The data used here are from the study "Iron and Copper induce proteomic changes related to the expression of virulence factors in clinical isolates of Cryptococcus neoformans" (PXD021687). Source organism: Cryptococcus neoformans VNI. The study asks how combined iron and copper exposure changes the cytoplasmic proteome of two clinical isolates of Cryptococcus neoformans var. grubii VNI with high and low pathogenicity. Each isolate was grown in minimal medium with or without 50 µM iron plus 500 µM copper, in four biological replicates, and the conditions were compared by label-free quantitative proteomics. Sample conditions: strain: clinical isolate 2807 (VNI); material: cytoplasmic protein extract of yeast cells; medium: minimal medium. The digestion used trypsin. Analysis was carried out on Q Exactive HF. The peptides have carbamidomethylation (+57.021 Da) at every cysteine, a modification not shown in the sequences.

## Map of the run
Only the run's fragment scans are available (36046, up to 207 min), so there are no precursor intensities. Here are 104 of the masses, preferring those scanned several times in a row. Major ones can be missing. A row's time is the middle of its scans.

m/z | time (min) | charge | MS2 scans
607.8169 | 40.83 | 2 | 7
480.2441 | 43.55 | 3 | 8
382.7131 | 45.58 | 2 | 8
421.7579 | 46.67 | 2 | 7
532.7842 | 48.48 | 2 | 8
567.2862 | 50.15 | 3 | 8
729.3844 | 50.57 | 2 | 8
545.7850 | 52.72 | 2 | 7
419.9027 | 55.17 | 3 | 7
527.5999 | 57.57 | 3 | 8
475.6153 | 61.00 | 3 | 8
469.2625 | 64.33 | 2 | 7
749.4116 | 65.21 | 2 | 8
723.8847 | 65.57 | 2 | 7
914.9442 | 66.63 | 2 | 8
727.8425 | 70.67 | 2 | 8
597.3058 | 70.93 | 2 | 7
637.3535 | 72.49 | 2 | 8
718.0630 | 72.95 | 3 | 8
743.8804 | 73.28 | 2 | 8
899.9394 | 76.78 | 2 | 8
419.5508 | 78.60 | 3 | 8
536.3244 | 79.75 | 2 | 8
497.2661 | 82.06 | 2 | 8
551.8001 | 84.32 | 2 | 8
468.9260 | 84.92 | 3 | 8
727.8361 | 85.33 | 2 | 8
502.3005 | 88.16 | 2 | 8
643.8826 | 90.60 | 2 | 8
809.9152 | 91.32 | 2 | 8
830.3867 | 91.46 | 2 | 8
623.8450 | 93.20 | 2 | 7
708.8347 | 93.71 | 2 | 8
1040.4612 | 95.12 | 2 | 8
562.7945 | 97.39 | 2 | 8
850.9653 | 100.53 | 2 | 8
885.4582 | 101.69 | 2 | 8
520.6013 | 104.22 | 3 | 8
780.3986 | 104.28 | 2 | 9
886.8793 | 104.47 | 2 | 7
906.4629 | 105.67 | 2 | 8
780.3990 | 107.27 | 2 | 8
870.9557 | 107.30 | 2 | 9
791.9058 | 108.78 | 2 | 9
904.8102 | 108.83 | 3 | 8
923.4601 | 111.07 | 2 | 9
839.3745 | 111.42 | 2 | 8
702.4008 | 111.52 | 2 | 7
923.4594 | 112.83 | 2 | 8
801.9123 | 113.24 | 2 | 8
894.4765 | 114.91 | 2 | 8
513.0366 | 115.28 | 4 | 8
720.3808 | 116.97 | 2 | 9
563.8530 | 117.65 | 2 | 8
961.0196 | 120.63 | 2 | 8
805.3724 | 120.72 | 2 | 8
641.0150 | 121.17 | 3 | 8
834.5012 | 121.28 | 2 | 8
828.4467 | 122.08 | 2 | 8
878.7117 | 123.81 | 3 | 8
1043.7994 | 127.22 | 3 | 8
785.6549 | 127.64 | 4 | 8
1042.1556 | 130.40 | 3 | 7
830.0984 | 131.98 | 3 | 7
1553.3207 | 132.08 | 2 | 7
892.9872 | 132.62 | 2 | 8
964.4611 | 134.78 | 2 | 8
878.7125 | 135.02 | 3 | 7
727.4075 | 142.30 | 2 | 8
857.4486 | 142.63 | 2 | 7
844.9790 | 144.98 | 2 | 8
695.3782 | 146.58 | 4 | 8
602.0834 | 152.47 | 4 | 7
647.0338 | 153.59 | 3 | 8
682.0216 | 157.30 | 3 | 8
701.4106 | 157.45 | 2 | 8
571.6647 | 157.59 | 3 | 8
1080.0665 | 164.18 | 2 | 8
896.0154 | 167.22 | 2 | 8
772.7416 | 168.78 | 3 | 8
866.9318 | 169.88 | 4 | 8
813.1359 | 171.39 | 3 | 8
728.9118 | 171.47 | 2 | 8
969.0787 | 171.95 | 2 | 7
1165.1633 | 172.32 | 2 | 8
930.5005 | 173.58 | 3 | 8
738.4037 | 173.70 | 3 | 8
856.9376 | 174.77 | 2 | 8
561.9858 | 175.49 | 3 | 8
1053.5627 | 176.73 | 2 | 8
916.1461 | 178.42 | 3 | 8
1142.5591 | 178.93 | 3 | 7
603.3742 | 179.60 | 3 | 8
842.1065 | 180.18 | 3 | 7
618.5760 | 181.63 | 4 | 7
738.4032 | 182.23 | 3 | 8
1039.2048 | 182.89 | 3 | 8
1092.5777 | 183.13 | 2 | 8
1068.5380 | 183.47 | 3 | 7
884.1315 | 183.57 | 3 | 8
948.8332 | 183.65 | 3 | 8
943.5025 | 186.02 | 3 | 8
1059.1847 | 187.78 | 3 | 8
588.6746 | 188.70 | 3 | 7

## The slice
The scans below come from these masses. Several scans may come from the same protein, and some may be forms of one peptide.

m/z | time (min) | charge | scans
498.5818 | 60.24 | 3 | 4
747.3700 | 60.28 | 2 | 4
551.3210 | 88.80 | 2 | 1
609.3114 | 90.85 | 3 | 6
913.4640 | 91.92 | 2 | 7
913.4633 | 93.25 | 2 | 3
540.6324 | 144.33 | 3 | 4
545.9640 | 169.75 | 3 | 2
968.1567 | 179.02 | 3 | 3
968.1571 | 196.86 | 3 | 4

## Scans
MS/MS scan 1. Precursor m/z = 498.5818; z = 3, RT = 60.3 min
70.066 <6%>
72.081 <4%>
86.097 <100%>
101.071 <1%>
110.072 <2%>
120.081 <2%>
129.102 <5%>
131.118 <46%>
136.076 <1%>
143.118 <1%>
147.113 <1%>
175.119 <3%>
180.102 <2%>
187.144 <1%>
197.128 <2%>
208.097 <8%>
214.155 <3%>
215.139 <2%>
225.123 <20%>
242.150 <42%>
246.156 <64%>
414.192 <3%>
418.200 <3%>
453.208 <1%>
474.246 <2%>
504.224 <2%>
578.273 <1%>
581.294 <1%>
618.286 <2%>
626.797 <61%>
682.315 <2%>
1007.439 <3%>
What it could be: {"LQPCRPSFFDAR": 0.90}
Source protein: Extracellular metalloproteinase (CNAG_04735, J9VXZ9)
Peaks accounted for: 175.119 -> y1 | 246.156 -> y2 | 578.273 -> y9^2 | 626.797 -> y10^2 | 418.200 -> y10^3 | 242.150 -> b2 | 618.286 -> y10-NH3^2 | 682.315 -> y11-NH3^2 | 225.123 -> b2-NH3 | 214.155 -> a2 | 414.192 -> int(PCR) | 70.066 -> imm P | 86.097 -> imm L/I | 101.071 -> imm Q | 120.081 -> imm F

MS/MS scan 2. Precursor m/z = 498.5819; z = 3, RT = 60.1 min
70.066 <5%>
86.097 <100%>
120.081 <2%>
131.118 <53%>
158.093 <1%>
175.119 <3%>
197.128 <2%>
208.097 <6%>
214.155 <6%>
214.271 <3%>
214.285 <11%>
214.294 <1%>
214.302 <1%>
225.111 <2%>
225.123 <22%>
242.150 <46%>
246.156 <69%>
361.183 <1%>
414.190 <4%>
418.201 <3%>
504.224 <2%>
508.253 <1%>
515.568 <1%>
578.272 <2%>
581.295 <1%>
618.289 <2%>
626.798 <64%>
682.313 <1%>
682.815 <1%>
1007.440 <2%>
Same precursor as scan 1 and at about the same time. The peaks in common include scan 1's b2, y1, y2, y9^2, y10^2 and y10^3.
What it could be: {"LQPCRPSFFDAR": 0.99}
Source protein: Extracellular metalloproteinase (CNAG_04735, J9VXZ9)
Peaks accounted for: 175.119 -> y1 | 246.156 -> y2 | 361.183 -> y3 | 508.253 -> y4 | 578.272 -> y9^2 | 626.798 -> y10^2 | 418.201 -> y10^3 | 242.150 -> b2 | 158.093 -> y1-NH3 | 618.289 -> y10-NH3^2 | 682.313 -> y11-NH3^2 | 225.123 -> b2-NH3 | 214.155 -> a2 | 414.190 -> int(PCR) | 70.066 -> imm P | 86.097 -> imm L/I | 120.081 -> imm F | 682.815 -> y11-NH3^2 13C

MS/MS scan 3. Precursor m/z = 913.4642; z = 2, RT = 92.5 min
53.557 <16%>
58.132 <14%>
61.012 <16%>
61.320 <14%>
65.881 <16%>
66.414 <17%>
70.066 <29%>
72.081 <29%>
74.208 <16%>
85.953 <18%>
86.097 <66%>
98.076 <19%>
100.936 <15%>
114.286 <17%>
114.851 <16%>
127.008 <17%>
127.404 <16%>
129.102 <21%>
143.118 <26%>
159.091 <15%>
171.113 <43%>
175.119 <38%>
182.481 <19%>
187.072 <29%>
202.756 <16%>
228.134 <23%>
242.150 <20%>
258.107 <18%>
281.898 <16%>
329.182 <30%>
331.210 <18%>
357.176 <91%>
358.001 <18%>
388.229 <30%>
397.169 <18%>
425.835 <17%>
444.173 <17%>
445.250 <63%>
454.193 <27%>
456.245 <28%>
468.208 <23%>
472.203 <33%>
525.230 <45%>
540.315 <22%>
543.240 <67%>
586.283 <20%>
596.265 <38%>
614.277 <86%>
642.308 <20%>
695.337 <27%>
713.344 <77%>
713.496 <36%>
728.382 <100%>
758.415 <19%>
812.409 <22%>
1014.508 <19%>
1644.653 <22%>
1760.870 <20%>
What it could be: {"GLGEDAAVVGQTPWGGGVR": 0.99}
Source protein: Extracellular metalloproteinase (CNAG_04735, J9VXZ9)
Peaks accounted for: 175.119 -> y1 | 331.210 -> y3 | 388.229 -> y4 | 445.250 -> y5 | 728.382 -> y7 | 1014.508 -> y10 | 171.113 -> b2 | 228.134 -> b3 | 357.176 -> b4 | 472.203 -> b5 | 543.240 -> b6 | 614.277 -> b7 | 713.344 -> b8 | 812.409 -> b9 | 454.193 -> b5-H2O | 525.230 -> b6-H2O | 596.265 -> b7-H2O | 695.337 -> b8-H2O | 143.118 -> a2 | 329.182 -> a4 | 586.283 -> a7 | 187.072 -> int(GE) | 242.150 -> int(AAV) | 258.107 -> int(DAA) | 70.066 -> imm P | 72.081 -> imm V | 86.097 -> imm L/I | 159.091 -> imm W

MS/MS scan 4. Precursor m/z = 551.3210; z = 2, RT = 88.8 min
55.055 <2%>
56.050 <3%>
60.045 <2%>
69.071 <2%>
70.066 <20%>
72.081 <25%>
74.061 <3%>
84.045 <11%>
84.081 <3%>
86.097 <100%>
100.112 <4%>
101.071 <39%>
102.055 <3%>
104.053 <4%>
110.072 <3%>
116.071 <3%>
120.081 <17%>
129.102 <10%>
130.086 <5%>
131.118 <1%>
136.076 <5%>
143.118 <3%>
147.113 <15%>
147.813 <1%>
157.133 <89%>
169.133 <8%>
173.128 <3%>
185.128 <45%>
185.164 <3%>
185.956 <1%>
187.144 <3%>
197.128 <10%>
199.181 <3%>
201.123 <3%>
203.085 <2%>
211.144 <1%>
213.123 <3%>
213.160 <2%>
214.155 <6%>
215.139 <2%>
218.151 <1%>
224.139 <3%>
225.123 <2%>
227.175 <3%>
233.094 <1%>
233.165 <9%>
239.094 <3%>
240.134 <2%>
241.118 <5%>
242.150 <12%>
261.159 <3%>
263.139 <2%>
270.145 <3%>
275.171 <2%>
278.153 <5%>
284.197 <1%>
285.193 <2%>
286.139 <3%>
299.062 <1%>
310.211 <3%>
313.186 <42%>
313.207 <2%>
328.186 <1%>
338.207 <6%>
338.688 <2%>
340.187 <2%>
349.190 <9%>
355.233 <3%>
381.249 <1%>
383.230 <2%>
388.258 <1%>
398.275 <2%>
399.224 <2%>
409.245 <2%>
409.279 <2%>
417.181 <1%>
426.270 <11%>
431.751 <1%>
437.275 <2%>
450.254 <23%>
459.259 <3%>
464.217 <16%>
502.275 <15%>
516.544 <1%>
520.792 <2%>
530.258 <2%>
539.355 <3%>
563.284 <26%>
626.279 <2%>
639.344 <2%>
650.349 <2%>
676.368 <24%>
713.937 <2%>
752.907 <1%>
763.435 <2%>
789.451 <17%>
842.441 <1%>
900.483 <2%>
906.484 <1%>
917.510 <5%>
What it could be: {"AIQLIVDAMK": 0.99}
Source protein: Extracellular metalloproteinase (CNAG_04735, J9VXZ9)
Peaks accounted for: 147.113 -> y1 | 278.153 -> y2 | 349.190 -> y3 | 464.217 -> y4 | 563.284 -> y5 | 676.368 -> y6 | 338.688 -> y6^2 | 789.451 -> y7 | 917.510 -> y8 | 459.259 -> y8^2 | 185.128 -> b2 | 313.186 -> b3 | 426.270 -> b4 | 539.355 -> b5 | 129.102 -> y1-H2O | 130.086 -> y1-NH3 | 900.483 -> y8-NH3 | 450.254 -> y8-H2O^2 | 409.245 -> b4-NH3 | 157.133 -> a2 | 285.193 -> a3 | 398.275 -> a4 | 185.164 -> int(IV-CO) | 199.181 -> int(LI-CO) | 203.085 -> int(AM) | 213.160 -> int(IV) | 214.155 -> int(IQ-CO) | 227.175 -> int(LI) | 242.150 -> int(IQ) | 286.139 -> int(VDA) | 328.186 -> int(IVD) | 355.233 -> int(IQL) | 399.224 -> int(IVDA) | 417.181 -> int(VDAM) | 72.081 -> imm V | 84.045 -> imm Q-NH3 | 84.081 -> imm K-NH3 | 86.097 -> imm L/I | 101.071 -> imm Q | 104.053 -> imm M

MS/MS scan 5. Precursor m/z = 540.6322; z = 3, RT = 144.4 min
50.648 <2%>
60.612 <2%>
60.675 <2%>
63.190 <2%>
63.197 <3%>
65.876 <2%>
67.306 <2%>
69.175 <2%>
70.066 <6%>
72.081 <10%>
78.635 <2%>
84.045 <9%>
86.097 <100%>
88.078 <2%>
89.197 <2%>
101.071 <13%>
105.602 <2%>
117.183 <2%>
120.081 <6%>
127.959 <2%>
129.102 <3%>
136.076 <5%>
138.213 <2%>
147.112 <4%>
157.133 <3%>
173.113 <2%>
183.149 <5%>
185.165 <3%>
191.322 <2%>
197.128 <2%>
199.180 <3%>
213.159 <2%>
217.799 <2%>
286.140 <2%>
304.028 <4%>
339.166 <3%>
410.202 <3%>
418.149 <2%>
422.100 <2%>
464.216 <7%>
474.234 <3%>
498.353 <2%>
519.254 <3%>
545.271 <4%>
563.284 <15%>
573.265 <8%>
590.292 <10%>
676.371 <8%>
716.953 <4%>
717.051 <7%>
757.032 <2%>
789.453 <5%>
Relative to scan 4, this peptide measures about 518.25 Da heavier. Shared peaks include scan 4's y1, y4, y5, y6 and y7.
What it could be: {"YGNALAIQLIVDAMK": 0.99}
Source protein: Extracellular metalloproteinase (CNAG_04735, J9VXZ9)
Peaks accounted for: 147.112 -> y1 | 464.216 -> y4 | 563.284 -> y5 | 676.371 -> y6 | 789.453 -> y7 | 519.254 -> b5 | 590.292 -> b6 | 129.102 -> y1-H2O | 545.271 -> y5-H2O | 573.265 -> b6-NH3 | 185.165 -> int(IV-CO) | 213.159 -> int(IV) | 286.140 -> int(VDA) | 72.081 -> imm V | 84.045 -> imm Q-NH3 | 86.097 -> imm L/I | 101.071 -> imm Q | 136.076 -> imm Y

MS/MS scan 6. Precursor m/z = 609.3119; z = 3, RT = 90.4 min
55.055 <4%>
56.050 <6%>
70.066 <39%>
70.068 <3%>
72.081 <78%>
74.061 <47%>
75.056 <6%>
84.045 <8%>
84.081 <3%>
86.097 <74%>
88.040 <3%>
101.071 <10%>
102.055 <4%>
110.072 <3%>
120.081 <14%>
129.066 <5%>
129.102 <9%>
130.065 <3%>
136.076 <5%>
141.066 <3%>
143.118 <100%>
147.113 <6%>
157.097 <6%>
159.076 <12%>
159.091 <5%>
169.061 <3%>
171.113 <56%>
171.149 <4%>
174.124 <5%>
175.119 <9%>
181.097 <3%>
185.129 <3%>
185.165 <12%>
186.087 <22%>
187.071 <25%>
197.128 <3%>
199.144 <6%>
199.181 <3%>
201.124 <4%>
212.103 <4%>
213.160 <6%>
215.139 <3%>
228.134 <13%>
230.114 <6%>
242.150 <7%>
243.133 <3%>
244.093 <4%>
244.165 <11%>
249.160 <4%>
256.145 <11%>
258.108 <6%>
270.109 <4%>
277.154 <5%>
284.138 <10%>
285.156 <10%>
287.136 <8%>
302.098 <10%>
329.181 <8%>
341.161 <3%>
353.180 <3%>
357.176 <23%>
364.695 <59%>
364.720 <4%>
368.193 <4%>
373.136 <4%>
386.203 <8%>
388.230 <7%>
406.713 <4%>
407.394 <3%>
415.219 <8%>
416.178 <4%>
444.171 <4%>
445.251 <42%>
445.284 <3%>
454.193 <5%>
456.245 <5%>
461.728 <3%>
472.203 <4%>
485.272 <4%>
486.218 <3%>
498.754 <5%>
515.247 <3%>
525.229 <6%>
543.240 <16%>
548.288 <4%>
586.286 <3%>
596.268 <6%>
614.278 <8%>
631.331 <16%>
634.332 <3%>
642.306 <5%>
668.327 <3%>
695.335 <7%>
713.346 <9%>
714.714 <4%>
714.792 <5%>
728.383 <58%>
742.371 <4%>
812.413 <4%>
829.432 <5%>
Same neutral mass as scan 3, in a different charge state, but 2 min earlier. The peaks in common include that scan's b6, b7, b8, b9, y1, y4, y5 and y7.
What it could be: {"GLGEDAAVVGQTPWGGGVR": 0.99}
Source protein: Extracellular metalloproteinase (CNAG_04735, J9VXZ9)
Peaks accounted for: 175.119 -> y1 | 388.230 -> y4 | 445.251 -> y5 | 631.331 -> y6 | 728.383 -> y7 | 364.695 -> y7^2 | 829.432 -> y8 | 415.219 -> y8^2 | 171.113 -> b2 | 228.134 -> b3 | 357.176 -> b4 | 472.203 -> b5 | 543.240 -> b6 | 614.278 -> b7 | 713.346 -> b8 | 812.413 -> b9 | 498.754 -> y10-H2O^2 | 548.288 -> y11-H2O^2 | 454.193 -> b5-H2O | 525.229 -> b6-H2O | 596.268 -> b7-H2O | 695.335 -> b8-H2O | 143.118 -> a2 | 329.181 -> a4 | 515.247 -> a6 | 586.286 -> a7 | 129.102 -> int(VG-CO) | 157.097 -> int(VG) | 159.076 -> int(GE-CO) | 169.061 -> int(GE-H2O) | 171.149 -> int(VV-CO) | 186.087 -> int(GQ) | 187.071 -> int(GE) | 199.144 -> int(VV) | 212.103 -> int(QT-H2O) | 230.114 -> int(QT) | 242.150 -> int(AAV) | 256.145 -> int(PW-CO) | 258.108 -> int(DAA) | 284.138 -> int(PW) | 285.156 -> int(VGQ) | 287.136 -> int(GQT) | 302.098 -> int(GED) | 341.161 -> int(PWG) | 373.136 -> int(GEDA) | 386.203 -> int(VGQT) | 70.066 -> imm P | 72.081 -> imm V | 74.061 -> imm T | 84.045 -> imm E-H2O | 86.097 -> imm L/I | 88.040 -> imm D | 101.071 -> imm Q | 102.055 -> imm E | 159.091 -> imm W

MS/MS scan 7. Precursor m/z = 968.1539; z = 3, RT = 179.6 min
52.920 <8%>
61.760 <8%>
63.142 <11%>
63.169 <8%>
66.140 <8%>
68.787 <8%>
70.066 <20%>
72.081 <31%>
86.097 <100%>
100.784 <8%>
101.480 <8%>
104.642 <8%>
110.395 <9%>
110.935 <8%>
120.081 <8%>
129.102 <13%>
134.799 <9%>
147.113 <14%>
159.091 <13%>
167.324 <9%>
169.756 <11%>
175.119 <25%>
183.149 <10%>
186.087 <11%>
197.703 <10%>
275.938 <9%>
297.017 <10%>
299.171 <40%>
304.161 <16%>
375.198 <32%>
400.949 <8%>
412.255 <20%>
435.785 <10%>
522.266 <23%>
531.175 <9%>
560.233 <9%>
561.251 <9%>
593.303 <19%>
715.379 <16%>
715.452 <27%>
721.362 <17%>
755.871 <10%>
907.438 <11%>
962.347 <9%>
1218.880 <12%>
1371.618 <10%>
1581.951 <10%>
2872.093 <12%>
What it could be: {"NAIIQADQILTGGENACLIWQAFAER": 0.90}
Source protein: Extracellular metalloproteinase (CNAG_04735, J9VXZ9)
Peaks accounted for: 175.119 -> y1 | 304.161 -> y2 | 375.198 -> y3 | 522.266 -> y4 | 593.303 -> y5 | 721.362 -> y6 | 907.438 -> y7 | 186.087 -> b2 | 299.171 -> b3 | 412.255 -> b4 | 86.097 -> imm L/I | 120.081 -> imm F | 159.091 -> imm W

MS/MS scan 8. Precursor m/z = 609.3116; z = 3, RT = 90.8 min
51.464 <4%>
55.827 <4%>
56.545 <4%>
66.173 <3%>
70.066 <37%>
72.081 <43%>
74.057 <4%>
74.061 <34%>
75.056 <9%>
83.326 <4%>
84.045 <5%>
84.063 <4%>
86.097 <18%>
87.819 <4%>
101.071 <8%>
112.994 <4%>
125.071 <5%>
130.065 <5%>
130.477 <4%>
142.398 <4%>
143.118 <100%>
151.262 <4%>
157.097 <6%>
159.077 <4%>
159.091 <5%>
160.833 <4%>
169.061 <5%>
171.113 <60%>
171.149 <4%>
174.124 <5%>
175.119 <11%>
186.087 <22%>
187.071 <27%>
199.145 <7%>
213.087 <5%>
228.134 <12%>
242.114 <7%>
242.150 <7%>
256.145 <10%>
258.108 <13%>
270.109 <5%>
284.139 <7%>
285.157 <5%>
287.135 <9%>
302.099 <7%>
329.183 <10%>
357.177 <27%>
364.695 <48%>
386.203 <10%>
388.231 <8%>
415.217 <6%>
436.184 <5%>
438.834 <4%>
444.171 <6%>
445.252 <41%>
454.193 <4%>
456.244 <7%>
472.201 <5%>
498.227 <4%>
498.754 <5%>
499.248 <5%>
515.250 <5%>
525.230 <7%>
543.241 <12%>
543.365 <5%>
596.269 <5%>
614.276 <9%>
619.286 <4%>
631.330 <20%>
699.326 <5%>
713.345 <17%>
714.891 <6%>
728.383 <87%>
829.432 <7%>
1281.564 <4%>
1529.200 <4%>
The same neutral mass as scan 3, in a different charge state, but 2 min earlier. Shared peaks include that scan's b5, b6, b7, b8, y1, y4, y5 and y7.
What it could be: {"GLGEDAAVVGQTPWGGGVR": 0.99}
Source protein: Extracellular metalloproteinase (CNAG_04735, J9VXZ9)
Peaks accounted for: 175.119 -> y1 | 388.231 -> y4 | 445.252 -> y5 | 631.330 -> y6 | 728.383 -> y7 | 364.695 -> y7^2 | 829.432 -> y8 | 415.217 -> y8^2 | 171.113 -> b2 | 228.134 -> b3 | 357.177 -> b4 | 472.201 -> b5 | 543.241 -> b6 | 614.276 -> b7 | 713.345 -> b8 | 498.754 -> y10-H2O^2 | 499.248 -> y10-NH3^2 | 454.193 -> b5-H2O | 525.230 -> b6-H2O | 596.269 -> b7-H2O | 143.118 -> a2 | 329.183 -> a4 | 157.097 -> int(VG) | 159.077 -> int(GE-CO) | 169.061 -> int(GE-H2O) | 171.149 -> int(VV-CO) | 186.087 -> int(GQ) | 187.071 -> int(GE) | 199.145 -> int(VV) | 242.150 -> int(AAV) | 256.145 -> int(PW-CO) | 258.108 -> int(DAA) | 284.139 -> int(PW) | 285.157 -> int(VGQ) | 287.135 -> int(GQT) | 302.099 -> int(GED) | 386.203 -> int(VGQT) | 70.066 -> imm P | 72.081 -> imm V | 74.061 -> imm T | 84.045 -> imm E-H2O | 86.097 -> imm L/I | 101.071 -> imm Q | 159.091 -> imm W

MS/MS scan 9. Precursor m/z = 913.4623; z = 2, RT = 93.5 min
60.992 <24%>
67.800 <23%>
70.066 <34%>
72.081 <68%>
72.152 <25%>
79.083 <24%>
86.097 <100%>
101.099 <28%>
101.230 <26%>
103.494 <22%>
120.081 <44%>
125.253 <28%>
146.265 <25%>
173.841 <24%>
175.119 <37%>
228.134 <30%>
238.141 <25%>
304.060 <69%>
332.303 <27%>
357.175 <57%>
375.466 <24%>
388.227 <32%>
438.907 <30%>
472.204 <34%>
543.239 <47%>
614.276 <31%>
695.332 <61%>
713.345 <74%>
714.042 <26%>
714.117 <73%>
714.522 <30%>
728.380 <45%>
The same neutral mass as scan 8, at another charge, but 3 min later. Recurring here: scan 8's b4, b5, b6, b7, b8, y1, y4 and y7.
What it could be: {"GLGEDAAVVGQTPWGGGVR": 0.99}
Source protein: Extracellular metalloproteinase (CNAG_04735, J9VXZ9)
Peaks accounted for: 175.119 -> y1 | 388.227 -> y4 | 728.380 -> y7 | 228.134 -> b3 | 357.175 -> b4 | 472.204 -> b5 | 543.239 -> b6 | 614.276 -> b7 | 713.345 -> b8 | 695.332 -> b8-H2O | 70.066 -> imm P | 72.081 -> imm V | 86.097 -> imm L/I

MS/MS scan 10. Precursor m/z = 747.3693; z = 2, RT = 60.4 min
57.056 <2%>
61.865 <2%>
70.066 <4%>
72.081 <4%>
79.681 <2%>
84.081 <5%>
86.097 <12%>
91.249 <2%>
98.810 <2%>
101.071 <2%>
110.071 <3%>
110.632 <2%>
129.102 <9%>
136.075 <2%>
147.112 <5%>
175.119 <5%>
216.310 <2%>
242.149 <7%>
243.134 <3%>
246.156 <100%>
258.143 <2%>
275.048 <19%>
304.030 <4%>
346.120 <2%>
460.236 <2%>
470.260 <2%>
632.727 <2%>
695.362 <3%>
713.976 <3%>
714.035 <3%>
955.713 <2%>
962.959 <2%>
Same neutral mass as scan 2, in a different charge state and at about the same time. Shared peaks include scan 2's b2, y1 and y2.
What it could be: {"LQPCRPSFFDAR": 0.90}
Source protein: Extracellular metalloproteinase (CNAG_04735, J9VXZ9)
Peaks accounted for: 175.119 -> y1 | 246.156 -> y2 | 242.149 -> b2 | 70.066 -> imm P | 86.097 -> imm L/I | 101.071 -> imm Q

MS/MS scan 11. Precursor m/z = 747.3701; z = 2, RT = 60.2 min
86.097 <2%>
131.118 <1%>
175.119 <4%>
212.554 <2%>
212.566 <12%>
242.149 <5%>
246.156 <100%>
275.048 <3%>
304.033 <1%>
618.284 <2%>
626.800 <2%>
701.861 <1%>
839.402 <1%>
The same precursor as scan 10 and at about the same time. Recurring here: scan 10's b2, y1 and y2.
What it could be: {"LQPCRPSFFDAR": 0.90}
Source protein: Extracellular metalloproteinase (CNAG_04735, J9VXZ9)
Peaks accounted for: 175.119 -> y1 | 246.156 -> y2 | 839.402 -> y7 | 626.800 -> y10^2 | 242.149 -> b2 | 618.284 -> y10-NH3^2 | 86.097 -> imm L/I

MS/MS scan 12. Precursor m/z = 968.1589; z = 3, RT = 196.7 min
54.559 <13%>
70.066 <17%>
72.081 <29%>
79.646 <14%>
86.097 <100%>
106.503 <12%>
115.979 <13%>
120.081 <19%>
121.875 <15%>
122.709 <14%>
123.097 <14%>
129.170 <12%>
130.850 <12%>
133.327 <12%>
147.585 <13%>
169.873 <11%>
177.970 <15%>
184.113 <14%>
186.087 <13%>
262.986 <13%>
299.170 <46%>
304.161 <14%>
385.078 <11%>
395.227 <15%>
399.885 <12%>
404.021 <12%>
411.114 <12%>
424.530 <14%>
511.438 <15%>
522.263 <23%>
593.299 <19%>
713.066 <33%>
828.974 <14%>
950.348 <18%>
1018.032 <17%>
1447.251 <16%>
Same precursor as scan 7, but 17 min later. Recurring here: scan 7's b2, b3, y2, y4 and y5.
What it could be: {"NAIIQADQILTGGENACLIWQAFAER": 0.60, "anything else": 0.40}
Source protein: Extracellular metalloproteinase (CNAG_04735, J9VXZ9), if the peptide is right
Peaks accounted for: 304.161 -> y2 | 522.263 -> y4 | 593.299 -> y5 | 186.087 -> b2 | 299.170 -> b3 | 395.227 -> b4-NH3 | 86.097 -> imm L/I | 120.081 -> imm F

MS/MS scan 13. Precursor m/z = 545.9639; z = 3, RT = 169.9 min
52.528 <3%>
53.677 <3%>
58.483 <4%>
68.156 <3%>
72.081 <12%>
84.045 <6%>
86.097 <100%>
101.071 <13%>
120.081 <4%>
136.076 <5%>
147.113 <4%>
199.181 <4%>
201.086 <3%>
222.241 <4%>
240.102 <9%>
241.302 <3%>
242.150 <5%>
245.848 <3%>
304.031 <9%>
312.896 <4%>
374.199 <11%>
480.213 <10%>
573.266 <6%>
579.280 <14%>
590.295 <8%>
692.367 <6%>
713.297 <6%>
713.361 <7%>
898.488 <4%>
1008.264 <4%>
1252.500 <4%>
Relative to scan 5, the neutral mass is about 16.00 Da heavier. The peaks in common include that scan's b6 and y1. Shifted by that mass: that scan's y4 to 480.213, y5 to 579.280, y6 to 692.367.
What it could be: {"YGNALAIQLIVDAM[+15.9949]K": 0.90}
Source protein: Extracellular metalloproteinase (CNAG_04735, J9VXZ9)
Peaks accounted for: 147.113 -> y1 | 480.213 -> y4 | 579.280 -> y5 | 692.367 -> y6 | 590.295 -> b6 | 573.266 -> b6-NH3 | 242.150 -> int(IQ) | 72.081 -> imm V | 84.045 -> imm Q-NH3 | 86.097 -> imm L/I | 101.071 -> imm Q | 136.076 -> imm Y

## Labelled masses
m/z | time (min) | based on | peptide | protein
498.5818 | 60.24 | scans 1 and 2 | LQPCRPSFFDAR | Extracellular metalloproteinase (J9VXZ9)
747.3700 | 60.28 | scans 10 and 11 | LQPCRPSFFDAR | Extracellular metalloproteinase (J9VXZ9)
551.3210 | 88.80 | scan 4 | AIQLIVDAMK | Extracellular metalloproteinase (J9VXZ9)
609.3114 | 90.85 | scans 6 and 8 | GLGEDAAVVGQTPWGGGVR | Extracellular metalloproteinase (J9VXZ9)
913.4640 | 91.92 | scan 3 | GLGEDAAVVGQTPWGGGVR | Extracellular metalloproteinase (J9VXZ9)
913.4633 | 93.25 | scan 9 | GLGEDAAVVGQTPWGGGVR | Extracellular metalloproteinase (J9VXZ9)
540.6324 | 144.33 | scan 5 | YGNALAIQLIVDAMK | Extracellular metalloproteinase (J9VXZ9)
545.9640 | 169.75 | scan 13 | YGNALAIQLIVDAM[+15.9949]K | Extracellular metalloproteinase (J9VXZ9)
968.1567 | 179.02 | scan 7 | NAIIQADQILTGGENACLIWQAFAER | Extracellular metalloproteinase (J9VXZ9)
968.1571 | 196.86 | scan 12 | NAIIQADQILTGGENACLIWQAFAER (uncertain) | Extracellular metalloproteinase (J9VXZ9), if the peptide is right

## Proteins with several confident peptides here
- Scans 1, 2, 3, 4, 5, 6, 7, 8, 9, 10, 11 and 13: 5 peptides of Extracellular metalloproteinase (CNAG_04735, J9VXZ9). These scans cover residues 744-815 of its 831 residues. Scan 12 may belong here too.